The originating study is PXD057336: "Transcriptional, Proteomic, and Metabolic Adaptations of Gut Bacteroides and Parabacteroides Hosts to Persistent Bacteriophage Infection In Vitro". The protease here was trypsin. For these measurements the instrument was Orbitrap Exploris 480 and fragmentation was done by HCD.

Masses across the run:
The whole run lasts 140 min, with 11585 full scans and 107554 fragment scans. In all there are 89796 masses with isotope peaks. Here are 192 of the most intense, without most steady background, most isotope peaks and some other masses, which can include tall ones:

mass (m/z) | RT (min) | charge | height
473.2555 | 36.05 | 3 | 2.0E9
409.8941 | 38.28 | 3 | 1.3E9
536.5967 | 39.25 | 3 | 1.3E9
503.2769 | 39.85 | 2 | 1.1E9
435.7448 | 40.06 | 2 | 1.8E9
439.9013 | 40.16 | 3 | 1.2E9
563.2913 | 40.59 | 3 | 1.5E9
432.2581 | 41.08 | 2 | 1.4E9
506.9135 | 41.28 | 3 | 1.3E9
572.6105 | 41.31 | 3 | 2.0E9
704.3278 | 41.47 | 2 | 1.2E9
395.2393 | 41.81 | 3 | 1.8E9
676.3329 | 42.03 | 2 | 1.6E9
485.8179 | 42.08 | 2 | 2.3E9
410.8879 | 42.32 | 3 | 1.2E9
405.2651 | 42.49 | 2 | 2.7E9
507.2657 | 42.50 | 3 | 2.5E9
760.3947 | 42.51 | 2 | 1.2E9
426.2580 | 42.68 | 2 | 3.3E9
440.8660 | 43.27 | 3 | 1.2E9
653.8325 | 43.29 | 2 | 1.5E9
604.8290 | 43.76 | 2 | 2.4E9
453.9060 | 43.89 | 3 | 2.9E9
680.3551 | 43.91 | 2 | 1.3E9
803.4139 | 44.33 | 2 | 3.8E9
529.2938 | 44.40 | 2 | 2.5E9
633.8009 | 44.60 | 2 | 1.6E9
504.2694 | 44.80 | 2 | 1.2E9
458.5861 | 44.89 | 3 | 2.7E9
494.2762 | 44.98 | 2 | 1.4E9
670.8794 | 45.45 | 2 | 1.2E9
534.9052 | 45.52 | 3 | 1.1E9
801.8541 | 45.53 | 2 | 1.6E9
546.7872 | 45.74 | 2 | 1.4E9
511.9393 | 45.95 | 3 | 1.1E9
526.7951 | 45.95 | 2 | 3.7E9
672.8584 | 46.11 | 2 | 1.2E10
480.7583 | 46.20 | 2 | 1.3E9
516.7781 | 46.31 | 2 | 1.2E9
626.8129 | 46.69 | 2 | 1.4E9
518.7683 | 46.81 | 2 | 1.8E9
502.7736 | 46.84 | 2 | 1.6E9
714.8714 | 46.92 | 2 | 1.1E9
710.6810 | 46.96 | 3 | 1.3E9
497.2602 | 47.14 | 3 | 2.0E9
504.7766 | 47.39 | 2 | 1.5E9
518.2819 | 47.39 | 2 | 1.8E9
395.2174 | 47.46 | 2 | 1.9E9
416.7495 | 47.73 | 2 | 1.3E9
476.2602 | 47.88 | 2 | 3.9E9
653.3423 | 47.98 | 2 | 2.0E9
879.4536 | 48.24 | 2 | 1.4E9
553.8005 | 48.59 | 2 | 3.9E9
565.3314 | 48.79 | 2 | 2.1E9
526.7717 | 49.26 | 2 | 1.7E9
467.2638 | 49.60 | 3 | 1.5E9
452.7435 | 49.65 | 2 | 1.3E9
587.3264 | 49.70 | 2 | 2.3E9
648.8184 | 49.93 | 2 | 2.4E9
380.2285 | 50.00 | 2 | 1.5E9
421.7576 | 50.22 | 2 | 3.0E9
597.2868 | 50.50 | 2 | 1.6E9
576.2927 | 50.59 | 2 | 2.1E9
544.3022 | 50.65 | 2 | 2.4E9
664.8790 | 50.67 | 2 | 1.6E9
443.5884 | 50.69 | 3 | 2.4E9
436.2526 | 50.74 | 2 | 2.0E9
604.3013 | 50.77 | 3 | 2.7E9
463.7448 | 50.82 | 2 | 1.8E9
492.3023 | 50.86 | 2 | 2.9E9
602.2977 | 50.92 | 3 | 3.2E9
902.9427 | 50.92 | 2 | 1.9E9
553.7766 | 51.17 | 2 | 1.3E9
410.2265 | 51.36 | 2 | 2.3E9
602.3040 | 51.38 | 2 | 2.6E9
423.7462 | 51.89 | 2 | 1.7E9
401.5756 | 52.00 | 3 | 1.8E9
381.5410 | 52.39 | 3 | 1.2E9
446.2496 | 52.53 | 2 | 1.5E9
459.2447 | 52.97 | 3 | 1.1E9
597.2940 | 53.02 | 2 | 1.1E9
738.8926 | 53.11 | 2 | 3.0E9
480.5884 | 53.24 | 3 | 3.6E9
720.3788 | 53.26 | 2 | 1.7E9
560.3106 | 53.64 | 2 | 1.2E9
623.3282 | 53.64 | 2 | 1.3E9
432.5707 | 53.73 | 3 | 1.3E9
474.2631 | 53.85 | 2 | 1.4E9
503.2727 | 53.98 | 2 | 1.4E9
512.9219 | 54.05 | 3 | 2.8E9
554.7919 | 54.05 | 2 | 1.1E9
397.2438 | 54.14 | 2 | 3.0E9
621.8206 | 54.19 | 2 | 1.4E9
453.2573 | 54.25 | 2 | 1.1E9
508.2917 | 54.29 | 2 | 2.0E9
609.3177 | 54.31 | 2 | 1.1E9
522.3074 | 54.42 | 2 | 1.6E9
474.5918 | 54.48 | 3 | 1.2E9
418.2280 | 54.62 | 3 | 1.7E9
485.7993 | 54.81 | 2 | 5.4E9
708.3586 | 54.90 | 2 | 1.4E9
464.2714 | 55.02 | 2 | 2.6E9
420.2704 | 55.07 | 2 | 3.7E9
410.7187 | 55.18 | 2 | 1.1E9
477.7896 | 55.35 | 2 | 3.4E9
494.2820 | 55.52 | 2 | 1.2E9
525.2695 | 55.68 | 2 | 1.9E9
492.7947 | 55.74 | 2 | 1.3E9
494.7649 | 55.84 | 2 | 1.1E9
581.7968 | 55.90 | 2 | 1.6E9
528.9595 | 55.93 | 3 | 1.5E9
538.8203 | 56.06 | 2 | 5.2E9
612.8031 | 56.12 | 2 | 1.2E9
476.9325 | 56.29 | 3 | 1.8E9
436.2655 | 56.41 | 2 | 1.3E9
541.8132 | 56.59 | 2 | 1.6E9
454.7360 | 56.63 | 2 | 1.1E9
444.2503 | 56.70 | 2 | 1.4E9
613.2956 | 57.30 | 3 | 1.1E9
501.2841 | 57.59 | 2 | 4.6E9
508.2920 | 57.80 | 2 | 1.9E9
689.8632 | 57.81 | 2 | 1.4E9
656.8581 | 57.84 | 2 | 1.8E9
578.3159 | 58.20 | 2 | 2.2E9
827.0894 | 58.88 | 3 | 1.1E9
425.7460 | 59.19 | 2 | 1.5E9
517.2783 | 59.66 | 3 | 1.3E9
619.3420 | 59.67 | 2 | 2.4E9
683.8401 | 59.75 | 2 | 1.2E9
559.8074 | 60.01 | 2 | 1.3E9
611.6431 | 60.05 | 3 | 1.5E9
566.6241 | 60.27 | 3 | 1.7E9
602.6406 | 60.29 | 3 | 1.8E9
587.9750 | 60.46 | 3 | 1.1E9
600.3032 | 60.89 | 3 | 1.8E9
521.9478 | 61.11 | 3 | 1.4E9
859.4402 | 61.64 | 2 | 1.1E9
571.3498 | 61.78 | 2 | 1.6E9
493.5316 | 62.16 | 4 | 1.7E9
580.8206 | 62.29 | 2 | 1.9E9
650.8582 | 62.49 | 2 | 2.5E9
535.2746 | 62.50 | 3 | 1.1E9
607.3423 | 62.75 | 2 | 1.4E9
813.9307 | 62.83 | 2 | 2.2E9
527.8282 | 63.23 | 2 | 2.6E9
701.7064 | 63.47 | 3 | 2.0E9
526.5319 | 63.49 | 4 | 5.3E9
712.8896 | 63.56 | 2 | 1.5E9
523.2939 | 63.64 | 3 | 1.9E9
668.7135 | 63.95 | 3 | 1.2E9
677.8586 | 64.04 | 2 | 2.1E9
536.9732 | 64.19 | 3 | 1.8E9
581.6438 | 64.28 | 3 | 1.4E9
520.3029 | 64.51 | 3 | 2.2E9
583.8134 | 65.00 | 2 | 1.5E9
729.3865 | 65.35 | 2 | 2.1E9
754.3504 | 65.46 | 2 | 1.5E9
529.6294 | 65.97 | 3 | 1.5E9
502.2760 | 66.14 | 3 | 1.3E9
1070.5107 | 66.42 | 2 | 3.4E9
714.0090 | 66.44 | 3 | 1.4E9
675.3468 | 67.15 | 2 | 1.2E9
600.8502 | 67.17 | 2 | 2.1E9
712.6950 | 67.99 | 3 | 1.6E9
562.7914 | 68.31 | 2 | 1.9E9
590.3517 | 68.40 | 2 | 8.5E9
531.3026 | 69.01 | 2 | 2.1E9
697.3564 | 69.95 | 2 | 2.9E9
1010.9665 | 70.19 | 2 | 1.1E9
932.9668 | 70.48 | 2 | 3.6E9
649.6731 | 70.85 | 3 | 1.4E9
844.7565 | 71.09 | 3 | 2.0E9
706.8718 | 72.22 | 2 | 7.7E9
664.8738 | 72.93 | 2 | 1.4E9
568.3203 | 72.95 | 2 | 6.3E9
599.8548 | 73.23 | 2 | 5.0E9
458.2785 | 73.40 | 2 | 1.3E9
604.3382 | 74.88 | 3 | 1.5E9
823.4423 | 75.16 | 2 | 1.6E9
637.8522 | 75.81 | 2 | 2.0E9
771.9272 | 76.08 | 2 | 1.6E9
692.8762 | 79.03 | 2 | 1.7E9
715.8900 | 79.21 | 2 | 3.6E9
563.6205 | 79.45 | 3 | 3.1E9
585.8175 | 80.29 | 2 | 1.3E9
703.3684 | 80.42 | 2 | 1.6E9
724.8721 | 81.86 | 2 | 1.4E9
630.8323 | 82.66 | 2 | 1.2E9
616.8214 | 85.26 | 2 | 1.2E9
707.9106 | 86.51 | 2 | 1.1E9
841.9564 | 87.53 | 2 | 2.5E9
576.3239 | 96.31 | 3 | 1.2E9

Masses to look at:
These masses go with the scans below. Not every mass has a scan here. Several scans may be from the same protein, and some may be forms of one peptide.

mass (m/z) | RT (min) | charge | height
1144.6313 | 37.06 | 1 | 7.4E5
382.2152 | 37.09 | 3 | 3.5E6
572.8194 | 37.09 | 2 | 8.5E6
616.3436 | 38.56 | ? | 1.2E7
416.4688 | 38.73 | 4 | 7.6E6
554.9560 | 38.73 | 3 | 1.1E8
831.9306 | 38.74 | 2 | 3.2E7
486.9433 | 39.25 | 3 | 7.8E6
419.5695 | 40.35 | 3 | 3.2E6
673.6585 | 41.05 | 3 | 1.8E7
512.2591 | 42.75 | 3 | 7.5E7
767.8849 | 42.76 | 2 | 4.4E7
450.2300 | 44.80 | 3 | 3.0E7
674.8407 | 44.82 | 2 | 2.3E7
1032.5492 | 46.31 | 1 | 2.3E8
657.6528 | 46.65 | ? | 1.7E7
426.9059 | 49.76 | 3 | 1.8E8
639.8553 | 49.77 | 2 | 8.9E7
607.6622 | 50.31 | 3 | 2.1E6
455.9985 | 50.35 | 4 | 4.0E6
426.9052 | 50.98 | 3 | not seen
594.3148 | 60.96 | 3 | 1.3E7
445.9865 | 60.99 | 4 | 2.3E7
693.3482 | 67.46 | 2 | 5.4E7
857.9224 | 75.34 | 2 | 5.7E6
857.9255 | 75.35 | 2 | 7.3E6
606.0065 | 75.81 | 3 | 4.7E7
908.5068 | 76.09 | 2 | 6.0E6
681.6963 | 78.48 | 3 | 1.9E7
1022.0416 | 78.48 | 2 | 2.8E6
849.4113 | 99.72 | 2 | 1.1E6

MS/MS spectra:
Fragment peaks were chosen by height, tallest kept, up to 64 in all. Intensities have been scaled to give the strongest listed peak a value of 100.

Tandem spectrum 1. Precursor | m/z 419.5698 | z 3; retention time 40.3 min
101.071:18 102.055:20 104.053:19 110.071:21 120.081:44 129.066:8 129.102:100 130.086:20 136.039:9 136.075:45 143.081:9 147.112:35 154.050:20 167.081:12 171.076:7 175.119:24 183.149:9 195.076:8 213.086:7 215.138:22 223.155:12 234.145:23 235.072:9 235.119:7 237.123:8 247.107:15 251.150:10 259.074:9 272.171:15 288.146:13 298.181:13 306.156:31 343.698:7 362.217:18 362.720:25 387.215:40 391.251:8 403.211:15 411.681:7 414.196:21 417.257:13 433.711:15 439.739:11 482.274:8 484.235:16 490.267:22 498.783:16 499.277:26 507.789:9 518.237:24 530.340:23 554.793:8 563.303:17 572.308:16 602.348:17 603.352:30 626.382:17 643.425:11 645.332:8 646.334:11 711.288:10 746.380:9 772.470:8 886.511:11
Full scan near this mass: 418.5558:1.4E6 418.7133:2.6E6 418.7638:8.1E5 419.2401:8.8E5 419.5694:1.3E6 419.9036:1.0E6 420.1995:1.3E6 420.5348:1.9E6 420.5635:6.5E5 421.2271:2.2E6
Interpretation: LEQNEILNKR
Est. probability: 0.99
Not ruled out: none found
From: Uncharacterized protein (DWX27_21845, A0A3E4I667, Bacteroides intestinalis)
Peak labels:
175.119 → y1
417.257 → y3
530.340 → y4
643.425 → y5
772.470 → y6
886.511 → y7
507.789 → y8^2+
572.308 → y9^2+
498.783 → y8-H2O^2+
499.277 → y8-NH3^2+
563.303 → y9-H2O^2+
215.138 → a2
101.071 → Q immonium
102.055 → E immonium

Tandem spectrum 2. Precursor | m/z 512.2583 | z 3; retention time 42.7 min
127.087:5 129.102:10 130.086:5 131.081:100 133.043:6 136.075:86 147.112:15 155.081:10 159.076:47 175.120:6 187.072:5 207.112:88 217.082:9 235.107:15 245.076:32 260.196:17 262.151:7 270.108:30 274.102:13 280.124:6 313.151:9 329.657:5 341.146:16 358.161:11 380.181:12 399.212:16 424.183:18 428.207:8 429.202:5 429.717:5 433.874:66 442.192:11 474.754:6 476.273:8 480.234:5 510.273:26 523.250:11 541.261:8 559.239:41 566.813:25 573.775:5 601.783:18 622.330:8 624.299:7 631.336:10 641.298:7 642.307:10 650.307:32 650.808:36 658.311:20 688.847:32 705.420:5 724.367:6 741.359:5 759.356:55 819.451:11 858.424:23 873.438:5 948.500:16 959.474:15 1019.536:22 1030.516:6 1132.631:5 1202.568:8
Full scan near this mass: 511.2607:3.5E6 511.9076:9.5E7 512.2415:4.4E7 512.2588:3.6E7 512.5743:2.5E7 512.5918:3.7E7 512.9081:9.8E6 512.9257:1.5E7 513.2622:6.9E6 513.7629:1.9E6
Interpretation: SADELAENTKSELK
Est. probability: 0.99
Not ruled out: none found
From: ATP synthase, subunit E (HMPREF2531_02779, A0A139LAM7, Bacteroides intestinalis)
Peak labels:
147.112 → y1
260.196 → y2
476.273 → y4
705.420 → y6
819.451 → y7
948.500 → y8
474.754 → y8^2+
1019.536 → y9
510.273 → y9^2+
1132.631 → y10
566.813 → y10^2+
631.336 → y11^2+
688.847 → y12^2+
724.367 → y13^2+
159.076 → b2
274.102 → b3
573.775 → b11^2+
129.102 → y1-H2O
130.086 → y1-NH3
622.330 → y11-H2O^2+
131.081 → a2
358.161 → internal DEL
Probable co-eluting peptide: AYPGDATVTVC[Carbamidomethyl]HSR/3 at m/z 511.91, with y1 175.120, b2 235.107, y2 262.151, y3 399.212, y4 559.239, y5 658.311, y6 759.356, y7 858.424, y8 959.474, y9 1030.516

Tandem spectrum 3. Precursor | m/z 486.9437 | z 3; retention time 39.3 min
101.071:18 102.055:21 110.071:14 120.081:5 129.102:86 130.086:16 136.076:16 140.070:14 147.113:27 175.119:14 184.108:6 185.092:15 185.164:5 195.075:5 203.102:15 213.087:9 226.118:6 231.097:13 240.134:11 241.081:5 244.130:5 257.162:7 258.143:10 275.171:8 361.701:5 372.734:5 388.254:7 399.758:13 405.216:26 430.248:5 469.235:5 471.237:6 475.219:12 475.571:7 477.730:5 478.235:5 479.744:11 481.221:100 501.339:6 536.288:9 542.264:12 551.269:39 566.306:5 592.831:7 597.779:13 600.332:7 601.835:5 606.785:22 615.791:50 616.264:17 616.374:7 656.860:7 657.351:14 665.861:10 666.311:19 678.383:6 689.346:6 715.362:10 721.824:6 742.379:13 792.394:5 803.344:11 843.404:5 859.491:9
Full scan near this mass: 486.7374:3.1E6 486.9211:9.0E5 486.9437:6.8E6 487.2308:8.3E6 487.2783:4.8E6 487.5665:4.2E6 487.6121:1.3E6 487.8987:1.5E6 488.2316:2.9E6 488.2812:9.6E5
Interpretation: KQETLDKDIIQK
Est. probability: 0.50
Not ruled out: KQETIDKDIIQK, 0.50
From: D-inositol 3-phosphate glycosyltransferase (mshA_5, A0A6N2UR54, Bacteroides intestinalis)
Peak labels (first sequence):
147.113 → y1
275.171 → y2
388.254 → y3
501.339 → y4
616.374 → y5
372.734 → y6^2+
859.491 → y7
430.248 → y7^2+
601.835 → y10^2+
665.861 → y11^2+
257.162 → b2
244.130 → b4^2+
600.332 → b5
715.362 → b6
479.744 → b8^2+
536.288 → b9^2+
592.831 → b10^2+
656.860 → b11^2+
129.102 → y1-H2O
130.086 → y1-NH3
258.143 → y2-NH3
657.351 → y11-NH3^2+
240.134 → b2-NH3
120.081 → b2-H2O^2+
185.092 → b3-NH3^2+
469.235 → b4-H2O
471.237 → b8-NH3^2+
101.071 → Q immonium
102.055 → E immonium

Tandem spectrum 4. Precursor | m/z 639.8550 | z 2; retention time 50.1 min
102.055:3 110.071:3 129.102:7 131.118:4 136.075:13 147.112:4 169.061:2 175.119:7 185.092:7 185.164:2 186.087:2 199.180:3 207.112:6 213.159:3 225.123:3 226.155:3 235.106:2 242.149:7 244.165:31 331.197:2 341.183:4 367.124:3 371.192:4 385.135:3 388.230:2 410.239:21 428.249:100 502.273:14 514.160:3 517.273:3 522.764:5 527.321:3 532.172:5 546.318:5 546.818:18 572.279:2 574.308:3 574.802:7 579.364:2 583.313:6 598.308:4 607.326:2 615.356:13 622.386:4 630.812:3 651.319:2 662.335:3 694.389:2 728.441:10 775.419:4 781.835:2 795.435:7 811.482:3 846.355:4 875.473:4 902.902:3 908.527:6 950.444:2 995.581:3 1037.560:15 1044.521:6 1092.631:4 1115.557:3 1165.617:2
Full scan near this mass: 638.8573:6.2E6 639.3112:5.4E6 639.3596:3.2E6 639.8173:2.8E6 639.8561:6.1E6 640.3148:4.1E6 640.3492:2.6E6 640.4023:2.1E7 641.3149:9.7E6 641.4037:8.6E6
Interpretation: IQELTDKIYR
Est. probability: 0.99
Not ruled out: none found
From: ATP synthase, subunit E (HMPREF2531_02779, A0A139LAM7, Bacteroides intestinalis)
Peak labels:
175.119 → y1
579.364 → y4
694.389 → y5
795.435 → y6
908.527 → y7
1037.560 → y8
1165.617 → y9
583.313 → y9^2+
242.149 → b2
371.192 → b3
574.308 → y9-H2O^2+
574.802 → y9-NH3^2+
225.123 → b2-NH3
102.055 → E immonium
136.075 → Y immonium
Probable co-eluting peptide: EGSEM[Oxidation]LINNVR/2 at m/z 639.31, with y3 388.230, y4 502.273, y5 615.356, y6 728.441, y7 875.473

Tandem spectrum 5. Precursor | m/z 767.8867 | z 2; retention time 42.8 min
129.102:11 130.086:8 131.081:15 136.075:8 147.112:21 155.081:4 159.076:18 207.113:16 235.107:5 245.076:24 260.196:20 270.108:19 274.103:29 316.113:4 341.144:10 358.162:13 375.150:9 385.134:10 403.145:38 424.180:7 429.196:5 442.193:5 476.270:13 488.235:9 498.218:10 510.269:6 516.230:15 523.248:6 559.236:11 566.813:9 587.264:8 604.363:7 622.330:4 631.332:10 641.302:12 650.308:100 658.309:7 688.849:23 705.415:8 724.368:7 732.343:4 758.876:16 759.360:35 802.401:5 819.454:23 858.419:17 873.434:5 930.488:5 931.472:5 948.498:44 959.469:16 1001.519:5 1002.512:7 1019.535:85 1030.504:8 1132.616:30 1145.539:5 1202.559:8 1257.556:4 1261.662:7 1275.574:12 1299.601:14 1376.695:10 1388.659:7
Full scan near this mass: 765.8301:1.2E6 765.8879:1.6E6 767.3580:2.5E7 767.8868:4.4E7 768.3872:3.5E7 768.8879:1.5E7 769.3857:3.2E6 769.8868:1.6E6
Same neutral mass as scan 2, at another charge and at about the same time. Shared peaks include scan 2's y8, y9, y9^2+, y10, y10^2+, y11^2+, y12^2+ and y13^2+.
Interpretation: SADELAENTKSELK
Est. probability: 0.99
Not ruled out: none found
From: ATP synthase, subunit E (HMPREF2531_02779, A0A139LAM7, Bacteroides intestinalis)
Peak labels:
147.112 → y1
260.196 → y2
476.270 → y4
604.363 → y5
705.415 → y6
819.454 → y7
948.498 → y8
1019.535 → y9
510.269 → y9^2+
1132.616 → y10
566.813 → y10^2+
1261.662 → y11
631.332 → y11^2+
1376.695 → y12
688.849 → y12^2+
724.368 → y13^2+
159.076 → b2
274.103 → b3
403.145 → b4
516.230 → b5
587.264 → b6
1275.574 → b12
1388.659 → b13
129.102 → y1-H2O
130.086 → y1-NH3
930.488 → y8-H2O
931.472 → y8-NH3
1001.519 → y9-H2O
1002.512 → y9-NH3
622.330 → y11-H2O^2+
385.134 → b4-H2O
498.218 → b5-H2O
1257.556 → b12-H2O
131.081 → a2
375.150 → a4
488.235 → a5
758.876 → parent-H2O^2+
759.360 → parent-NH3^2+
245.076 → internal DE
316.113 → internal ADE
358.162 → internal DEL
429.196 → internal ADEL
Probable co-eluting peptide: AYPGDATVTVC[Carbamidomethyl]HSR/2 at m/z 767.36, with b2 235.107, y4 559.236, y5 658.309, y7 858.419, y8 959.469, y9 1030.504, y10 1145.539, y11 1202.559, y12 1299.601

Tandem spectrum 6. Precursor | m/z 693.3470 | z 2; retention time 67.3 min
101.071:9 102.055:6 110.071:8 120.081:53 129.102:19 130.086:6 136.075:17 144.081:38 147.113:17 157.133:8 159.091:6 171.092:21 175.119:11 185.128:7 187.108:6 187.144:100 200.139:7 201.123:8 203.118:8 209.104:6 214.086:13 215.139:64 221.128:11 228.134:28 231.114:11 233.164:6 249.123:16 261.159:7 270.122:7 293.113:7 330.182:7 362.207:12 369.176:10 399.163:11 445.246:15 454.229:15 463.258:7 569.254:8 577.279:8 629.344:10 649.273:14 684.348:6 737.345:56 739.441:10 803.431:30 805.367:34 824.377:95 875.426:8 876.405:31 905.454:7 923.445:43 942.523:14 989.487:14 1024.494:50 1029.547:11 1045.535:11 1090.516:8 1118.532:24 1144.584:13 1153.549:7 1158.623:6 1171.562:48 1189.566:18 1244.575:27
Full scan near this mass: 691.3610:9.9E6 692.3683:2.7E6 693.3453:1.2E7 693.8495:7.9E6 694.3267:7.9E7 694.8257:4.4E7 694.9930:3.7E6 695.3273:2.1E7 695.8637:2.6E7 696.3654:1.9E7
Interpretation: TLFTVSPADGSYK
Est. probability: 0.99
Not ruled out: none found
From: ATP synthase, subunit E (HMPREF2531_02779, A0A139LAM7, Bacteroides intestinalis)
Peak labels:
147.113 → y1
454.229 → y4
569.254 → y5
737.345 → y7
369.176 → y7^2+
824.377 → y8
923.445 → y9
1024.494 → y10
1171.562 → y11
215.139 → b2
362.207 → b3
463.258 → b4
989.487 → b10
129.102 → y1-H2O
130.086 → y1-NH3
1153.549 → y11-H2O
577.279 → y11-H2O^2+
445.246 → b4-H2O
187.144 → a2
684.348 → parent-H2O^2+
187.108 → internal VS
201.123 → internal TV
221.128 → internal FT-CO
231.114 → internal FT-H2O
233.164 → internal LF-CO
249.123 → internal FT
261.159 → internal LF
120.081 → F immonium
136.075 → Y immonium

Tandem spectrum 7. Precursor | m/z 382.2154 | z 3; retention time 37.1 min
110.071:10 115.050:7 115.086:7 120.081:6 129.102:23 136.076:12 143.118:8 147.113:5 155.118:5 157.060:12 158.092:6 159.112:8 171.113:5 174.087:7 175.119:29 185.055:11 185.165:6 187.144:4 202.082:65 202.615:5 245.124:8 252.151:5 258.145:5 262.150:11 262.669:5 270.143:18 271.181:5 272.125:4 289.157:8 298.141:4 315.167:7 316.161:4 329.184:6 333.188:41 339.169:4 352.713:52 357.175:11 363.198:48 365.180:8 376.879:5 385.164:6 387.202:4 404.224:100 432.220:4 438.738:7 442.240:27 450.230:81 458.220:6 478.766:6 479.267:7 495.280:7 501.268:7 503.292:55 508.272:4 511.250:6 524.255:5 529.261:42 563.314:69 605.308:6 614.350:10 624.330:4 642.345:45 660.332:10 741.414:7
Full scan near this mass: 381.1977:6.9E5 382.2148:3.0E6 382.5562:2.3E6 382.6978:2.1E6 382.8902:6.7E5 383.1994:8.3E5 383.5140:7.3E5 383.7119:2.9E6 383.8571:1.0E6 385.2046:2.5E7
Interpretation: KEAEAIVAASR
Est. probability: 0.99
Not ruled out: none found
From: ATP synthase, subunit E (HMPREF2531_02779, A0A139LAM7, Bacteroides intestinalis)
Peak labels:
175.119 → y1
262.150 → y2
333.188 → y3
404.224 → y4
202.615 → y4^2+
503.292 → y5
252.151 → y5^2+
258.145 → b2
329.184 → b3
458.220 → b4
529.261 → b5
642.345 → b6
741.414 → b7
158.092 → y1-NH3
245.124 → y2-NH3
316.161 → y3-NH3
387.202 → y4-NH3
511.250 → b5-H2O
624.330 → b6-H2O
501.268 → a5
614.350 → a6
143.118 → internal VA-CO
171.113 → internal VA
272.125 → internal AEA

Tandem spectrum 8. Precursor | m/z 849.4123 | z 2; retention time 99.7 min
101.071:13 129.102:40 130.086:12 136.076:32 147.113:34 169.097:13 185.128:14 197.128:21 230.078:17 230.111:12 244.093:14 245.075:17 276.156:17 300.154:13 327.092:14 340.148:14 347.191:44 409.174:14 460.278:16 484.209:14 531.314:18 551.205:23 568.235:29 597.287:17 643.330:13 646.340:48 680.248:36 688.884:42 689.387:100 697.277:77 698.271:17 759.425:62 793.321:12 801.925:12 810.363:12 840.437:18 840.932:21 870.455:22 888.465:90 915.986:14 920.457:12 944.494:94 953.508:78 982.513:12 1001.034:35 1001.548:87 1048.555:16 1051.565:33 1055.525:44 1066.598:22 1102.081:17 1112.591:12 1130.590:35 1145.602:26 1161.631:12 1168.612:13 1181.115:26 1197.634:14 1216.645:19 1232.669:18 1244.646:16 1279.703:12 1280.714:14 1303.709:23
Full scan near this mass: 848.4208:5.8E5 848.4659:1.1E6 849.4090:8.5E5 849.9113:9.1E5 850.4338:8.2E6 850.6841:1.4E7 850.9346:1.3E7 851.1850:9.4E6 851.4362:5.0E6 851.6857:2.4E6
Interpretation: [Gln->pyro-Glu]-QIDNNELEIDALAEK
Est. probability: 0.99
Not ruled out: none found
From: Exodeoxyribonuclease VII small subunit (BILFYP9_04763, A0A6N2XG60, Bacteroides intestinalis)
Peak labels:
147.113 → y1
276.156 → y2
347.191 → y3
460.278 → y4
531.314 → y5
646.340 → y6
759.425 → y7
888.465 → y8
1001.548 → y9
1130.590 → y10
1244.646 → y11
340.148 → b3
568.235 → b5
697.277 → b6
810.363 → b7
129.102 → y1-H2O
130.086 → y1-NH3
870.455 → y8-H2O
1112.591 → y10-H2O
551.205 → b5-NH3
680.248 → b6-NH3
197.128 → a2
185.128 → internal AL
230.078 → internal DN
244.093 → internal NE
300.154 → internal IDA
101.071 → Q immonium

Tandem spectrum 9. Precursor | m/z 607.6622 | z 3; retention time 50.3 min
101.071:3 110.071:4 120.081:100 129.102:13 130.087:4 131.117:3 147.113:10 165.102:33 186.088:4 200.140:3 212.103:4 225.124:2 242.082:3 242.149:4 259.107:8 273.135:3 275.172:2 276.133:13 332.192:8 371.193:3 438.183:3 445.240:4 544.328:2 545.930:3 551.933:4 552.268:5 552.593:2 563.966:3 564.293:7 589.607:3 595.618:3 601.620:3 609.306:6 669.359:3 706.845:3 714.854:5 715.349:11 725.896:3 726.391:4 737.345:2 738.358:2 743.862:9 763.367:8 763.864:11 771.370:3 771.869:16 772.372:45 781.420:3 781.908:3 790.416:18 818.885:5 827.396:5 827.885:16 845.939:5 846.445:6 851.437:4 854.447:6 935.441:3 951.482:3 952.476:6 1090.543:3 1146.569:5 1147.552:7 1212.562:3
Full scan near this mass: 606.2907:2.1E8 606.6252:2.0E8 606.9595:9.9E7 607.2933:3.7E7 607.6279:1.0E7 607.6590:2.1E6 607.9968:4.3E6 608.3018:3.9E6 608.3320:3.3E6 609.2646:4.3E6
Against scan 4, this peptide measures about 542.27 Da heavier. Recurring here: scan 4's b2 and b3. Moved by the same mass, divided by the ion's charge: scan 4's y9^2+ to 854.447 (y14^2+ here).
Interpretation: IQELTDKIYREGVEK
Est. probability: 0.90
Not ruled out: none found
From: ATP synthase, subunit E (HMPREF2531_02779, A0A139LAM7, Bacteroides intestinalis)
Peak labels:
147.113 → y1
669.359 → y11^2+
725.896 → y12^2+
790.416 → y13^2+
854.447 → y14^2+
242.149 → b2
371.193 → b3
129.102 → y1-H2O
130.087 → y1-NH3
781.420 → y13-H2O^2+
781.908 → y13-NH3^2+
845.939 → y14-NH3^2+
225.124 → b2-NH3
101.071 → Q immonium
726.391 → y12^2+ 13C
846.445 → y14-NH3^2+ 13C

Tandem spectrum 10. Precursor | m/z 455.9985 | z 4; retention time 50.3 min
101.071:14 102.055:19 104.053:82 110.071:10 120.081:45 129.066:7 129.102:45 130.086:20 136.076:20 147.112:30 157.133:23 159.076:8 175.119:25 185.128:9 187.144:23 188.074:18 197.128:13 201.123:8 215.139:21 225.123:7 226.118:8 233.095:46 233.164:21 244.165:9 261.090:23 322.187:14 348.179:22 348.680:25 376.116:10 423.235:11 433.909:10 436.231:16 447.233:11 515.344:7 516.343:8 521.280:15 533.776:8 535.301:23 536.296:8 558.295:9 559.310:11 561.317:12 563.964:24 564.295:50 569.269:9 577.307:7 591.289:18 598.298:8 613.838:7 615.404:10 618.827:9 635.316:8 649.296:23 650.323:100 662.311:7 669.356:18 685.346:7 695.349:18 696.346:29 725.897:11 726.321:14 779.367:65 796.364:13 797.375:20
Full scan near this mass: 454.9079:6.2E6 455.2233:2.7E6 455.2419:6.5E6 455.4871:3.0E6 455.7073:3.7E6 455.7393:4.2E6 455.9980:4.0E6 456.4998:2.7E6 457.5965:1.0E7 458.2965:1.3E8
The same neutral mass as scan 9, in a different charge state and at about the same time. Shared peaks include that scan's y1, y11^2+ and y12^2+.
Interpretation: IQELTDKIYREGVEK
Est. probability: 0.90
Not ruled out: none found
From: ATP synthase, subunit E (HMPREF2531_02779, A0A139LAM7, Bacteroides intestinalis)
Peak labels:
147.112 → y1
561.317 → y9^2+
618.827 → y10^2+
669.356 → y11^2+
725.897 → y12^2+
129.102 → y1-H2O
130.086 → y1-NH3
225.123 → b2-NH3
101.071 → Q immonium
102.055 → E immonium
136.076 → Y immonium

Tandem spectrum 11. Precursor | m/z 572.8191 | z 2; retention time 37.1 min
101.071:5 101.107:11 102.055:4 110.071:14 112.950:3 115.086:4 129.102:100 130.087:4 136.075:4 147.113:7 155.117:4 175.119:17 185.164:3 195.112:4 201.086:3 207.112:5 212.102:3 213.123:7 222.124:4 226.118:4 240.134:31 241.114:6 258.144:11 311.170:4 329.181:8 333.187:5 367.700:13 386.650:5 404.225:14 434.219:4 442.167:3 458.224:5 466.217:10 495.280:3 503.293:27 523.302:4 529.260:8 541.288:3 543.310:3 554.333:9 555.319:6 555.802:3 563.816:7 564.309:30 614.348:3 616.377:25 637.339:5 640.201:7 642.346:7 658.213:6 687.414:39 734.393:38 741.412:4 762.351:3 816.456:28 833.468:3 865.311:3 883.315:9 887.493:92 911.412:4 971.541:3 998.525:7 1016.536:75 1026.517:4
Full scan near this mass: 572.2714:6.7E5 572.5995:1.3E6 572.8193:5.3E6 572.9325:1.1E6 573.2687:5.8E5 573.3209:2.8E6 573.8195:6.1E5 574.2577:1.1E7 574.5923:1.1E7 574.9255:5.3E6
The same neutral mass as scan 7, at another charge and at about the same time. Recurring here: that scan's b4, b5, b6, b7, y1, y3, y4 and y5.
Interpretation: KEAEAIVAASR
Est. probability: 0.99
Not ruled out: none found
From: ATP synthase, subunit E (HMPREF2531_02779, A0A139LAM7, Bacteroides intestinalis)
Peak labels:
175.119 → y1
333.187 → y3
404.225 → y4
503.293 → y5
616.377 → y6
687.414 → y7
816.456 → y8
887.493 → y9
1016.536 → y10
258.144 → b2
329.181 → b3
458.224 → b4
529.260 → b5
642.346 → b6
741.412 → b7
998.525 → y10-H2O
240.134 → b2-H2O
311.170 → b3-H2O
101.107 → a1
614.348 → a6
563.816 → parent-H2O^2+
564.309 → parent-NH3^2+
201.086 → internal EA
102.055 → E immonium
Probable co-eluting peptide: EM[Oxidation]HEDPQVPNYGKR/3 at m/z 572.60, with y4 523.302, y5 637.339, b5 658.213, y6 734.393

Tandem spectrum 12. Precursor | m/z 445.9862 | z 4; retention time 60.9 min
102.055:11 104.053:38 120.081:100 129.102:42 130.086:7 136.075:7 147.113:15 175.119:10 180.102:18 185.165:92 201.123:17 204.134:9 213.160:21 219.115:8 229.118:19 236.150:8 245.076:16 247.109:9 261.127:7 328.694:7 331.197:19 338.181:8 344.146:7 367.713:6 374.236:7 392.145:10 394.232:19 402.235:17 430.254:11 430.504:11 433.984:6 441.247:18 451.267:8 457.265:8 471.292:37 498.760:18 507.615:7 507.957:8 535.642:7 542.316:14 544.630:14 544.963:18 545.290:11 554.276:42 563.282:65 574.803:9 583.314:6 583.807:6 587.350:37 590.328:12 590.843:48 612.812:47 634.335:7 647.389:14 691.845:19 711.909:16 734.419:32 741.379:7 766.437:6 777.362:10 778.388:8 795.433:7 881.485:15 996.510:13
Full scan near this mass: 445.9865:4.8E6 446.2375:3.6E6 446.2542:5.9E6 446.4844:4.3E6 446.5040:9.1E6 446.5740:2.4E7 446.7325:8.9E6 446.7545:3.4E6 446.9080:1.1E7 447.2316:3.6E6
Against scan 4, this peptide measures about 502.22 Da heavier. The peaks in common include that scan's y1, y6 and y9^2+.
Interpretation: MENKIQELTDKIYR
Est. probability: 0.90
Not ruled out: none found
From: ATP synthase, subunit E (HMPREF2531_02779, A0A139LAM7, Bacteroides intestinalis)
Peak labels:
175.119 → y1
338.181 → y2
451.267 → y3
795.433 → y6
583.314 → y9^2+
507.615 → y12^3+
574.803 → y9-NH3^2+
102.055 → E immonium
104.053 → M immonium
136.075 → Y immonium
Probable co-eluting peptide: LVEDFFGKAPSK/3 at m/z 446.57, with y1 147.113, b2 213.160, y3 331.197, y4 402.235, y6 587.350, y7 734.419, y8 881.485, y9 996.510

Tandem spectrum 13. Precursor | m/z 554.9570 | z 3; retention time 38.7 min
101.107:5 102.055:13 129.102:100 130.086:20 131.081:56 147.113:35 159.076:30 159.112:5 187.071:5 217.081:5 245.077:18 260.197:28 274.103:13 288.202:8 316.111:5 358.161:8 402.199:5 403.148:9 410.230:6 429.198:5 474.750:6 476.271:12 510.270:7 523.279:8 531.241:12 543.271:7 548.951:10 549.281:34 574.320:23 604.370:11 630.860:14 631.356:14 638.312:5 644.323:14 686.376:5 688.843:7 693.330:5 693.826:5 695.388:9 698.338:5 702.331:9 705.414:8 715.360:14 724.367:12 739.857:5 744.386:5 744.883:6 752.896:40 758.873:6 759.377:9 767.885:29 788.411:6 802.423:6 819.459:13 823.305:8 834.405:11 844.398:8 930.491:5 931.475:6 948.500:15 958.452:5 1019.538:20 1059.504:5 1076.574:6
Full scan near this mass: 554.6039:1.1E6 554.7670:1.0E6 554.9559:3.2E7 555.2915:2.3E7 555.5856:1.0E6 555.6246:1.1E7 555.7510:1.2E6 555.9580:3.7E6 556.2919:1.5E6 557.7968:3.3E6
Relative to scan 5, this peptide measures about 128.09 Da heavier. Shared peaks include that scan's y5, y6, y7, y8, y9, y9^2+, y12^2+ and y13^2+. Moved by the same mass: that scan's b3 to 402.199 (b4 here), b4 to 531.241 (b5 here), b5 to 644.323 (b6 here), b6 to 715.360 (b7 here).
Interpretation: KSADELAENTKSELK
Est. probability: 0.99
Not ruled out: none found
From: ATP synthase, subunit E (HMPREF2531_02779, A0A139LAM7, Bacteroides intestinalis)
Peak labels:
147.113 → y1
260.197 → y2
476.271 → y4
604.370 → y5
705.414 → y6
819.459 → y7
410.230 → y7^2+
948.500 → y8
474.750 → y8^2+
1019.538 → y9
510.270 → y9^2+
688.843 → y12^2+
724.367 → y13^2+
767.885 → y14^2+
402.199 → b4
531.241 → b5
644.323 → b6
715.360 → b7
844.398 → b8
958.452 → b9
1059.504 → b10
702.331 → b13^2+
758.873 → b14^2+
129.102 → y1-H2O
130.086 → y1-NH3
802.423 → y7-NH3
930.491 → y8-H2O
931.475 → y8-NH3
759.377 → y14-NH3^2+
698.338 → b7-NH3
693.330 → b13-H2O^2+
693.826 → b13-NH3^2+
101.107 → a1
548.951 → parent-H2O^3+
549.281 → parent-NH3^3+
131.081 → internal SA-CO
159.076 → internal SA
187.071 → internal AD
217.081 → internal SE
245.077 → internal DE
274.103 → internal SAD
316.111 → internal ADE
358.161 → internal DEL
403.148 → internal SADE
429.198 → internal ADEL
102.055 → E immonium

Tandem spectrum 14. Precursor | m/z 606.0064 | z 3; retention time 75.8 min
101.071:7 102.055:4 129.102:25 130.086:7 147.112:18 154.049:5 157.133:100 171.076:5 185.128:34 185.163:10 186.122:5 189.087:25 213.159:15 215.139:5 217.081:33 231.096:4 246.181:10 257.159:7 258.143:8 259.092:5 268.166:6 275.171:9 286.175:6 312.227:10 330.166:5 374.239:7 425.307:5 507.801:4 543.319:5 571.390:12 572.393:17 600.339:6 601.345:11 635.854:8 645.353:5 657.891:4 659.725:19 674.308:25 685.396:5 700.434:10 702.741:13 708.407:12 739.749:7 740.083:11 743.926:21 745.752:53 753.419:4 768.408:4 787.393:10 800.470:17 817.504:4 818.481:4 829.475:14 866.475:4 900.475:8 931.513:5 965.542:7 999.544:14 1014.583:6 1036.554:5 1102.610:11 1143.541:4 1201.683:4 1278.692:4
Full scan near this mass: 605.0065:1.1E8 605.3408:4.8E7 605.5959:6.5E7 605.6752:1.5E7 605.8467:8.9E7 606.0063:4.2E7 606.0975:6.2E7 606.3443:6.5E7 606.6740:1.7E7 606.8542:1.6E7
Interpretation: SEIATLVTDKIVNADVK
Est. probability: 0.99
Not ruled out: none found
From: ATP synthase, subunit E (HMPREF2531_02779, A0A139LAM7, Bacteroides intestinalis)
Peak labels:
147.112 → y1
246.181 → y2
645.353 → y6
1102.610 → y10
1201.683 → y11
601.345 → y11^2+
657.891 → y12^2+
708.407 → y13^2+
743.926 → y14^2+
800.470 → y15^2+
217.081 → b2
330.166 → b3
129.102 → y1-H2O
130.086 → y1-NH3
189.087 → a2
268.166 → internal IAT-H2O
286.175 → internal IAT
102.055 → E immonium

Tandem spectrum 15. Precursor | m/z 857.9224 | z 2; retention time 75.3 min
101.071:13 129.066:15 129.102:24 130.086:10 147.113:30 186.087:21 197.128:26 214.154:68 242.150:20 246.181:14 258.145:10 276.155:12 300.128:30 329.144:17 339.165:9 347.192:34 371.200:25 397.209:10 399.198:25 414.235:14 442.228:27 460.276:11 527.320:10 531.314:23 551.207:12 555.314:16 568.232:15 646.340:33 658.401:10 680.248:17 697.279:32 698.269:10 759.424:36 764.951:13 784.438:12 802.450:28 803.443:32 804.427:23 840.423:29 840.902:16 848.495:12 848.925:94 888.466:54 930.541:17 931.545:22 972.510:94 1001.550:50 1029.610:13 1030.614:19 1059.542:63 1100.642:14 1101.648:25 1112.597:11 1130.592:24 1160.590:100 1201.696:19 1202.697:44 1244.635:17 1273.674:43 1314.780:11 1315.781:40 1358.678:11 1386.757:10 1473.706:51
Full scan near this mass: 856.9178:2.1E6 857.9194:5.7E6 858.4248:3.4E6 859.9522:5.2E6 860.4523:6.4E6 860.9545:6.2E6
Compared with scan 8, this peptide measures about 17.02 Da heavier. Shared peaks include that scan's y4, y5, y6, y7, y8, y9, y10 and y11.
Interpretation: QIDNNELEIDALAEK
Est. probability: 0.90
Not ruled out: none found
From: Exodeoxyribonuclease VII small subunit (BILFYP9_04763, A0A6N2XG60, Bacteroides intestinalis)
Peak labels:
147.113 → y1
276.155 → y2
347.192 → y3
460.276 → y4
531.314 → y5
646.340 → y6
759.424 → y7
888.466 → y8
1001.550 → y9
1130.592 → y10
1244.635 → y11
1358.678 → y12
1473.706 → y13
242.150 → b2
129.102 → y1-H2O
130.086 → y1-NH3
258.145 → y2-H2O
339.165 → b3-H2O
568.232 → b5-NH3
697.279 → b6-NH3
101.071 → a1
214.154 → a2
848.925 → parent-H2O^2+
Probable co-eluting peptide: AGAELLTSPAELSNVSR/2 at m/z 857.95, with b2 129.066, b4 329.144, b5 442.228, b6 555.314, y9 972.510, y10 1059.542, y11 1160.590, y12 1273.674, y13 1386.757

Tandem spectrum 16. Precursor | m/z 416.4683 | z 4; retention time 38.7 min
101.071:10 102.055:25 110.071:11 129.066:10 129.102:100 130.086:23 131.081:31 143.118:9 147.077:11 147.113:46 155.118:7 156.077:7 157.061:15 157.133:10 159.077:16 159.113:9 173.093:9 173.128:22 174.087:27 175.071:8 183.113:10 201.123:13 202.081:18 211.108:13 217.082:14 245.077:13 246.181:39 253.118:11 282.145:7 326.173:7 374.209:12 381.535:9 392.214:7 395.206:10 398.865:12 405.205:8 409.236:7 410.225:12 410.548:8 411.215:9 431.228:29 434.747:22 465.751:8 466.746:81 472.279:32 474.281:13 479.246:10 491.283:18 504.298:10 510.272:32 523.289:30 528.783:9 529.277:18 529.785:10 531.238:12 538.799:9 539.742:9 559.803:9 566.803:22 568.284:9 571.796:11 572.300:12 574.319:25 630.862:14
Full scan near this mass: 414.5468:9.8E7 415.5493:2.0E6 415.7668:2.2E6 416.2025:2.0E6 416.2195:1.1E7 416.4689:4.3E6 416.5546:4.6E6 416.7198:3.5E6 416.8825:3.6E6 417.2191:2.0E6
Same neutral mass as scan 13, in a different charge state and at about the same time. Recurring here: scan 13's b5, y1, y7^2+ and y9^2+.
Interpretation: KSADELAENTKSELK
Est. probability: 0.90
Not ruled out: none found
From: ATP synthase, subunit E (HMPREF2531_02779, A0A139LAM7, Bacteroides intestinalis)
Peak labels:
147.113 → y1
410.225 → y7^2+
510.272 → y9^2+
566.803 → y10^2+
531.238 → b5
129.102 → y1-H2O
130.086 → y1-NH3
465.751 → y8-H2O^2+
102.055 → E immonium

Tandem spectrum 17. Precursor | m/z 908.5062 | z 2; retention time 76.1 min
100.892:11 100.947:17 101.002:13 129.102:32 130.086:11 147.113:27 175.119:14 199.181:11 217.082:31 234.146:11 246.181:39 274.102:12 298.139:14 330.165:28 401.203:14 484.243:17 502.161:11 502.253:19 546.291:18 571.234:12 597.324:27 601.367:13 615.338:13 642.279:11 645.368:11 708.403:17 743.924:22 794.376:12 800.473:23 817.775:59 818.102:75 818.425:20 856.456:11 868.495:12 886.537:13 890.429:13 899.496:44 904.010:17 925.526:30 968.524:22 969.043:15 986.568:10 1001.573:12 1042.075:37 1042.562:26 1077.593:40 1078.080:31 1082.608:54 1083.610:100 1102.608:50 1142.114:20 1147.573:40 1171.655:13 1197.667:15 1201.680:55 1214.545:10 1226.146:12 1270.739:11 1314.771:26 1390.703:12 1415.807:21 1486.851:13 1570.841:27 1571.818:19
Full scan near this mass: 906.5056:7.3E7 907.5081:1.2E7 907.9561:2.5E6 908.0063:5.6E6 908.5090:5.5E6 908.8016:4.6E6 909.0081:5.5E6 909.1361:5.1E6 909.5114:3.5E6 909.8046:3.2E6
The same neutral mass as scan 14, at another charge and at about the same time. The peaks in common include that scan's y1, y2, y6, y10, y11, y13^2+, y14^2+ and y15^2+.
Interpretation: SEIATLVTDKIVNADVK
Est. probability: 0.99
Not ruled out: none found
From: ATP synthase, subunit E (HMPREF2531_02779, A0A139LAM7, Bacteroides intestinalis)
Peak labels:
147.113 → y1
246.181 → y2
546.291 → y5
645.368 → y6
886.537 → y8
1001.573 → y9
1102.608 → y10
1201.680 → y11
1314.771 → y12
1415.807 → y13
708.403 → y13^2+
1486.851 → y14
743.924 → y14^2+
800.473 → y15^2+
217.082 → b2
330.165 → b3
401.203 → b4
502.253 → b5
615.338 → b6
1171.655 → b11
1270.739 → b12
1570.841 → b15
129.102 → y1-H2O
130.086 → y1-NH3
484.243 → b5-H2O
597.324 → b6-H2O
899.496 → parent-H2O^2+

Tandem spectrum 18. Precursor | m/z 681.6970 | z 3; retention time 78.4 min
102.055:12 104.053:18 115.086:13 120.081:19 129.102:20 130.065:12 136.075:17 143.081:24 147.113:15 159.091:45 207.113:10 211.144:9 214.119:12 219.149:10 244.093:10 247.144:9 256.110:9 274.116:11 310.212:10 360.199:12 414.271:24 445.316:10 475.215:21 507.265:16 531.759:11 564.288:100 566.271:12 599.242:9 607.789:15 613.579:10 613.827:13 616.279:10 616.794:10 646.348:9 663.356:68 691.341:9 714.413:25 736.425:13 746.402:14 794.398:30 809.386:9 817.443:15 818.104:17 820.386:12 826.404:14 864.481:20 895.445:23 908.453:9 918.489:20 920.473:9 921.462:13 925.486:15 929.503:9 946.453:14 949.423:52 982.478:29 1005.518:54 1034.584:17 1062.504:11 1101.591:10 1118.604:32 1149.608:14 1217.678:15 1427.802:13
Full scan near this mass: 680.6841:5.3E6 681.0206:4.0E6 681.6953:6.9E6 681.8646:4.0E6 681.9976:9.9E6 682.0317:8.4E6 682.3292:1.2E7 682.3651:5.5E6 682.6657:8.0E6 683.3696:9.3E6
Interpretation: WSVNEPIVISTADADGLKK
Est. probability: 0.99
Not ruled out: none found
From: ATP synthase, subunit E (HMPREF2531_02779, A0A139LAM7, Bacteroides intestinalis)
Peak labels:
147.113 → y1
445.316 → y4
746.402 → y7
817.443 → y8
918.489 → y9
1005.518 → y10
1118.604 → y11
1217.678 → y12
1427.802 → y14
714.413 → y14^2+
274.116 → b2
616.279 → b5
826.404 → b7
925.486 → b8
129.102 → y1-H2O
1101.591 → y11-NH3
920.473 → y18-NH3^2+
256.110 → b2-H2O
599.242 → b5-NH3
809.386 → b7-NH3
908.453 → b8-NH3
244.093 → internal ADG
310.212 → internal PIV
102.055 → E immonium
159.091 → W immonium
Probable co-eluting peptide: YADKNVEEISTMVGFANR/3 at m/z 682.00, with y3 360.199, y4 507.265, y5 564.288, y6 663.356, b6 691.341, y7 794.398, b7 820.386, y8 895.445, b8 949.423, y9 982.478, b9 1062.504

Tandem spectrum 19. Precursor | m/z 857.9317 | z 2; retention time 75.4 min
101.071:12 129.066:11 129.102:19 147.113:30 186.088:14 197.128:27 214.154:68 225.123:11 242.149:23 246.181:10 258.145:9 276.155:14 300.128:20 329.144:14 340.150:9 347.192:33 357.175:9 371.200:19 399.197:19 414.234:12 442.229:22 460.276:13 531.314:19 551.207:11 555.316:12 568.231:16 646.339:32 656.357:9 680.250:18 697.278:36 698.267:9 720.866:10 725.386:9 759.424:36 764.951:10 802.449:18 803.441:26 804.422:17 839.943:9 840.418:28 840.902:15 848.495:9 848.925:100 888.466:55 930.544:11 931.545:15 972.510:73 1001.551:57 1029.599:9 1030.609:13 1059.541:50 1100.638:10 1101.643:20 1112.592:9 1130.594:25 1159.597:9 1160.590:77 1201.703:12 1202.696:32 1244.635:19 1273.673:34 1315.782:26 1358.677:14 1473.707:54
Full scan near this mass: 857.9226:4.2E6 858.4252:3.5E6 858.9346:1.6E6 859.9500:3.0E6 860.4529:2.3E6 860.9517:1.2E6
The same precursor as scan 15 and at about the same time. The peaks in common include scan 15's y6, y7, y8, y9, y10, y11, y12 and y13.
Interpretation: QIDNNELEIDALAEK
Est. probability: 0.99
Not ruled out: none found
From: Exodeoxyribonuclease VII small subunit (BILFYP9_04763, A0A6N2XG60, Bacteroides intestinalis)
Peak labels:
147.113 → y1
276.155 → y2
347.192 → y3
460.276 → y4
531.314 → y5
646.339 → y6
759.424 → y7
888.466 → y8
1001.551 → y9
1130.594 → y10
1244.635 → y11
1358.677 → y12
1473.707 → y13
242.149 → b2
357.175 → b3
129.102 → y1-H2O
258.145 → y2-H2O
1112.592 → y10-H2O
225.123 → b2-NH3
340.150 → b3-NH3
568.231 → b5-NH3
697.278 → b6-NH3
101.071 → a1
214.154 → a2
848.925 → parent-H2O^2+
Probable co-eluting peptide: AGAELLTSPAELSNVSR/2 at m/z 857.95, with b2 129.066, b4 329.144, b5 442.229, b6 555.316, b7 656.357, y7 804.422, y9 972.510, y10 1059.541, y11 1160.590, y12 1273.673

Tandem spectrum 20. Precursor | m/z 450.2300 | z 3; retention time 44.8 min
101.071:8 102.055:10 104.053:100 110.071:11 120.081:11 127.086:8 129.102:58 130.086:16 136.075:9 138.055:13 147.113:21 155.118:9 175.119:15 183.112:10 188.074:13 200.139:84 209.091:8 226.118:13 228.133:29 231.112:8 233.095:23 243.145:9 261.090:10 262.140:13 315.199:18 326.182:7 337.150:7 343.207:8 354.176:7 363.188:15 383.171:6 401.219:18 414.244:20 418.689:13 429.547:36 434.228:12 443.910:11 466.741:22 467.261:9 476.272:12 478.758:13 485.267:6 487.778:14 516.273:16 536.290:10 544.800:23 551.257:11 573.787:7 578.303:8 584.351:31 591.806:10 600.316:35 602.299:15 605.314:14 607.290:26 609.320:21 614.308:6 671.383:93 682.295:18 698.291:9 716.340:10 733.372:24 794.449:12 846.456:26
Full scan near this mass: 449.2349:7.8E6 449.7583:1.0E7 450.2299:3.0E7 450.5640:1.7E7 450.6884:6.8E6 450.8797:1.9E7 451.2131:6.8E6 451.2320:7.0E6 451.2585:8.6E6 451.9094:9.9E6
Interpretation: MENKIQELTDK
Est. probability: 0.99
Not ruled out: none found
From: ATP synthase, subunit E (HMPREF2531_02779, A0A139LAM7, Bacteroides intestinalis)
Peak labels:
147.113 → y1
262.140 → y2
363.188 → y3
476.272 → y4
605.314 → y5
733.372 → y6
846.456 → y7
487.778 → y8^2+
544.800 → y9^2+
609.320 → y10^2+
261.090 → b2
129.102 → y1-H2O
130.086 → y1-NH3
716.340 → y6-NH3
536.290 → y9-NH3^2+
600.316 → y10-H2O^2+
233.095 → a2
101.071 → Q immonium
102.055 → E immonium
104.053 → M immonium

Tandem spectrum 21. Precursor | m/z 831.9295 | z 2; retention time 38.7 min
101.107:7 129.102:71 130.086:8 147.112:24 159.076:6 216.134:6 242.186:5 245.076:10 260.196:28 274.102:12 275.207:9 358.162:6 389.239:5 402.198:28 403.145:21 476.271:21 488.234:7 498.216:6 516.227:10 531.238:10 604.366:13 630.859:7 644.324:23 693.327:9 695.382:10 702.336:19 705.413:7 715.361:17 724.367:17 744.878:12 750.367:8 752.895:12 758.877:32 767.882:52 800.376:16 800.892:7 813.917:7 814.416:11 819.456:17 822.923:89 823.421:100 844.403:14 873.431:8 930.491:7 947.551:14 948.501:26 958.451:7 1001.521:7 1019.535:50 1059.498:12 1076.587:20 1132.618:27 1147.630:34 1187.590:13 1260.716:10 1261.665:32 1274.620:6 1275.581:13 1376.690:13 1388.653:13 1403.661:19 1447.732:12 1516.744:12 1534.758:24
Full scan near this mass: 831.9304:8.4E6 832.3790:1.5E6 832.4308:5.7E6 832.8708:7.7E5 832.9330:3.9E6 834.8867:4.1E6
Same neutral mass as scan 13, in a different charge state and at about the same time. The peaks in common include that scan's y4, y5, y6, y7, y8, y9, y13^2+ and y14^2+.
Interpretation: KSADELAENTKSELK
Est. probability: 0.99
Not ruled out: none found
From: ATP synthase, subunit E (HMPREF2531_02779, A0A139LAM7, Bacteroides intestinalis)
Peak labels:
147.112 → y1
260.196 → y2
389.239 → y3
476.271 → y4
604.366 → y5
705.413 → y6
819.456 → y7
948.501 → y8
1019.535 → y9
1132.618 → y10
1261.665 → y11
1376.690 → y12
1447.732 → y13
724.367 → y13^2+
1534.758 → y14
767.882 → y14^2+
216.134 → b2
402.198 → b4
531.238 → b5
644.324 → b6
715.361 → b7
844.403 → b8
958.451 → b9
1059.498 → b10
1187.590 → b11
1274.620 → b12
1403.661 → b13
702.336 → b13^2+
1516.744 → b14
758.877 → b14^2+
129.102 → y1-H2O
130.086 → y1-NH3
242.186 → y2-H2O
930.491 → y8-H2O
1001.521 → y9-H2O
693.327 → b13-H2O^2+
750.367 → b14-NH3^2+
101.107 → a1
822.923 → parent-H2O^2+
823.421 → parent-NH3^2+
159.076 → internal SA
245.076 → internal DE
274.102 → internal SAD
358.162 → internal DEL
403.145 → internal SADE

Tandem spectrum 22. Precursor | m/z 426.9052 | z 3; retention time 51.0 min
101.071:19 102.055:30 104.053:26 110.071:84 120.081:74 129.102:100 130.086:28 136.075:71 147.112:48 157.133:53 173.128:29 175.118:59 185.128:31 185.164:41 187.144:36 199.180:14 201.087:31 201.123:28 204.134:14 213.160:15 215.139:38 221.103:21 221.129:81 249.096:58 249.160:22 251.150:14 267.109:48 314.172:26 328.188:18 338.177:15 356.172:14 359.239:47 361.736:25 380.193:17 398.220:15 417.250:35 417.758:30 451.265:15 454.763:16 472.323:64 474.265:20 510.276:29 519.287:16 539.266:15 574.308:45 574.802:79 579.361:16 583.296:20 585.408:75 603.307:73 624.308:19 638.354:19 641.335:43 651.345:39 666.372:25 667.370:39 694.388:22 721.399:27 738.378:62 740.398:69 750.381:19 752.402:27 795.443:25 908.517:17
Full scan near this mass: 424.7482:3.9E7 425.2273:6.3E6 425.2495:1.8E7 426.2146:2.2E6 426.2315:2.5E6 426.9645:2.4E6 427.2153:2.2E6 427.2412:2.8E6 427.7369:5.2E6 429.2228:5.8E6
The same neutral mass as scan 4, at another charge. Recurring here: scan 4's y1, y4, y5 and y7.
Interpretation: IQELTDKIYR
Est. probability: 0.99
Not ruled out: none found
From: ATP synthase, subunit E (HMPREF2531_02779, A0A139LAM7, Bacteroides intestinalis)
Peak labels:
175.118 → y1
451.265 → y3
579.361 → y4
694.388 → y5
398.220 → y6^2+
908.517 → y7
454.763 → y7^2+
519.287 → y8^2+
510.276 → y8-H2O^2+
574.308 → y9-H2O^2+
574.802 → y9-NH3^2+
101.071 → Q immonium
102.055 → E immonium
136.075 → Y immonium

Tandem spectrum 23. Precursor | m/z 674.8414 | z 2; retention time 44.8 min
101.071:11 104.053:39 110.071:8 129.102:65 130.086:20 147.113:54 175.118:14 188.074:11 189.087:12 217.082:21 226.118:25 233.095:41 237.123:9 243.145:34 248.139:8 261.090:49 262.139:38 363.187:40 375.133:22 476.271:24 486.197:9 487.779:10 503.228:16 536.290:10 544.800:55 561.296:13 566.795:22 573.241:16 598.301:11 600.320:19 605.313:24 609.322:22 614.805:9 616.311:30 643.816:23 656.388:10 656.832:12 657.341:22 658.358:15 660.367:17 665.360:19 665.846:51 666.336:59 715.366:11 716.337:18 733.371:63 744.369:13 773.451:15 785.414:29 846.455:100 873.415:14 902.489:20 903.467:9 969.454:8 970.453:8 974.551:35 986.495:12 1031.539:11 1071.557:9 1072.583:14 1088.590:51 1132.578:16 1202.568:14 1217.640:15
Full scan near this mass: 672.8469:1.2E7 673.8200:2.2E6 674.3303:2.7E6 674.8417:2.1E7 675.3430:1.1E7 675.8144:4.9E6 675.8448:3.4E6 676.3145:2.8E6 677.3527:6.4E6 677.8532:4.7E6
The same neutral mass as scan 20, at another charge and at about the same time. Shared peaks include scan 20's y3, y4, y5, y6, y7, y8^2+, y9^2+ and y10^2+.
Interpretation: MENKIQELTDK
Est. probability: 0.99
Not ruled out: none found
From: ATP synthase, subunit E (HMPREF2531_02779, A0A139LAM7, Bacteroides intestinalis)
Peak labels:
147.113 → y1
262.139 → y2
363.187 → y3
476.271 → y4
605.313 → y5
733.371 → y6
846.455 → y7
974.551 → y8
487.779 → y8^2+
1088.590 → y9
544.800 → y9^2+
1217.640 → y10
609.322 → y10^2+
261.090 → b2
375.133 → b3
503.228 → b4
616.311 → b5
744.369 → b6
873.415 → b7
986.495 → b8
1202.568 → b10
129.102 → y1-H2O
130.086 → y1-NH3
715.366 → y6-H2O
1071.557 → y9-NH3
536.290 → y9-NH3^2+
600.320 → y10-H2O^2+
486.197 → b4-NH3
598.301 → b5-H2O
233.095 → a2
189.087 → internal TD-CO
217.082 → internal TD
243.145 → internal NK
101.071 → Q immonium
104.053 → M immonium

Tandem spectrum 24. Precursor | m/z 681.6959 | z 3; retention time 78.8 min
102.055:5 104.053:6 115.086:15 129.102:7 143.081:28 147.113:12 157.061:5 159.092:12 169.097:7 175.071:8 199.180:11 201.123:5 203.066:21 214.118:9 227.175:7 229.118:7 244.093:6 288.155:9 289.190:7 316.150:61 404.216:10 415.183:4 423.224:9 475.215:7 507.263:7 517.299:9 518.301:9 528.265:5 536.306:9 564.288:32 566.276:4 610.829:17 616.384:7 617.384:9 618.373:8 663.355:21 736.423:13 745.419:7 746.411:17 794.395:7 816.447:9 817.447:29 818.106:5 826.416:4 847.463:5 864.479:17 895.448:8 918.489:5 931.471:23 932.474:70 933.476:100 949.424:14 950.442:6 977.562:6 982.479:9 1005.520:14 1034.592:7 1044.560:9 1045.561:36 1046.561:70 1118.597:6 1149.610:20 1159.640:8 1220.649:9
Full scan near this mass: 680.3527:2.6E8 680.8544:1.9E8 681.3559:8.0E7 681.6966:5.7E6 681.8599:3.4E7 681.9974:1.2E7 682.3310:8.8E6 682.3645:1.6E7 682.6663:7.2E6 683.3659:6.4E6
The same precursor as scan 18 and at about the same time. Shared peaks include that scan's b7, y1, y7, y8, y9, y10 and y11.
Interpretation: WSVNEPIVISTADADGLKK
Est. probability: 0.90
Not ruled out: none found
From: ATP synthase, subunit E (HMPREF2531_02779, A0A139LAM7, Bacteroides intestinalis)
Peak labels:
147.113 → y1
746.411 → y7
817.447 → y8
918.489 → y9
1005.520 → y10
1118.597 → y11
826.416 → b7
129.102 → y1-H2O
102.055 → E immonium
159.092 → W immonium
Probable co-eluting peptide: SDIIDAEVLDAAK/2 at m/z 680.35, with b2 203.066, b3 316.150, y4 404.216, y5 517.299, y8 816.447, y9 931.471, y10 1044.560

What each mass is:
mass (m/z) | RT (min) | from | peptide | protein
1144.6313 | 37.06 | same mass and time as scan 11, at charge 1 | KEAEAIVAASR | ATP synthase, subunit E (A0A139LAM7)
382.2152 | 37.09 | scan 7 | KEAEAIVAASR | ATP synthase, subunit E (A0A139LAM7)
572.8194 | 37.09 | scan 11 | KEAEAIVAASR | ATP synthase, subunit E (A0A139LAM7)
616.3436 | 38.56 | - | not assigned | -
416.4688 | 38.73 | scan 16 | KSADELAENTKSELK | ATP synthase, subunit E (A0A139LAM7)
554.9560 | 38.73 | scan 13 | KSADELAENTKSELK | ATP synthase, subunit E (A0A139LAM7)
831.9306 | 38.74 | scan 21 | KSADELAENTKSELK | ATP synthase, subunit E (A0A139LAM7)
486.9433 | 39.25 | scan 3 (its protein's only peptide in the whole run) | KQETLDKDIIQK (I or L uncertain) | D-inositol 3-phosphate glycosyltransferase (A0A6N2UR54) (rests on one peptide)
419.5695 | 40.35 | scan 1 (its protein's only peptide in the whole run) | LEQNEILNKR | Uncharacterized protein (A0A3E4I667) (rests on one peptide)
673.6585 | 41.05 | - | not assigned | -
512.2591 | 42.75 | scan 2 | SADELAENTKSELK | ATP synthase, subunit E (A0A139LAM7)
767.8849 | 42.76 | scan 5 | SADELAENTKSELK | ATP synthase, subunit E (A0A139LAM7)
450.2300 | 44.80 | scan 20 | MENKIQELTDK | ATP synthase, subunit E (A0A139LAM7)
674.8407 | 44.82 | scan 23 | MENKIQELTDK | ATP synthase, subunit E (A0A139LAM7)
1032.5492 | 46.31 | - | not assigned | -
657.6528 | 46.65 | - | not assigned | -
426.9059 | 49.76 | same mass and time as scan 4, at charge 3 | IQELTDKIYR | ATP synthase, subunit E (A0A139LAM7)
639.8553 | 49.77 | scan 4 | IQELTDKIYR | ATP synthase, subunit E (A0A139LAM7)
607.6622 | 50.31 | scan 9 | IQELTDKIYREGVEK | ATP synthase, subunit E (A0A139LAM7)
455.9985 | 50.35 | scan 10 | IQELTDKIYREGVEK | ATP synthase, subunit E (A0A139LAM7)
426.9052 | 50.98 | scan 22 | IQELTDKIYR | ATP synthase, subunit E (A0A139LAM7)
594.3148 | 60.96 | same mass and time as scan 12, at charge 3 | MENKIQELTDKIYR | ATP synthase, subunit E (A0A139LAM7)
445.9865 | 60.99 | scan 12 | MENKIQELTDKIYR | ATP synthase, subunit E (A0A139LAM7)
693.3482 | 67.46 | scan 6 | TLFTVSPADGSYK | ATP synthase, subunit E (A0A139LAM7)
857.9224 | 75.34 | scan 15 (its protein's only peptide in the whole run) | QIDNNELEIDALAEK | Exodeoxyribonuclease VII small subunit (A0A6N2XG60) (rests on one peptide)
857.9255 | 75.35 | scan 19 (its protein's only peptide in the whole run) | QIDNNELEIDALAEK | Exodeoxyribonuclease VII small subunit (A0A6N2XG60) (rests on one peptide)
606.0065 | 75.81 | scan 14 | SEIATLVTDKIVNADVK | ATP synthase, subunit E (A0A139LAM7)
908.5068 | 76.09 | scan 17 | SEIATLVTDKIVNADVK | ATP synthase, subunit E (A0A139LAM7)
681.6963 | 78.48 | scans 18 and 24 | WSVNEPIVISTADADGLKK | ATP synthase, subunit E (A0A139LAM7)
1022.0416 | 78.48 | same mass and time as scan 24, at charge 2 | WSVNEPIVISTADADGLKK | ATP synthase, subunit E (A0A139LAM7)
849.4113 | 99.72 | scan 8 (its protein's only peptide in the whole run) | [Gln->pyro-Glu]-QIDNNELEIDALAEK | Exodeoxyribonuclease VII small subunit (A0A6N2XG60) (rests on one peptide)

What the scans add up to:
- Scans 2, 4, 5, 6, 7, 9, 10, 11, 12, 13, 14, 16, 17, 18, 20, 21, 22, 23 and 24: 10 peptides of ATP synthase, subunit E (HMPREF2531_02779, A0A139LAM7, Bacteroides intestinalis). These scans cover residues 1-19, 44-69, 81-97, 117-135 and 159-171 of its 196 residues.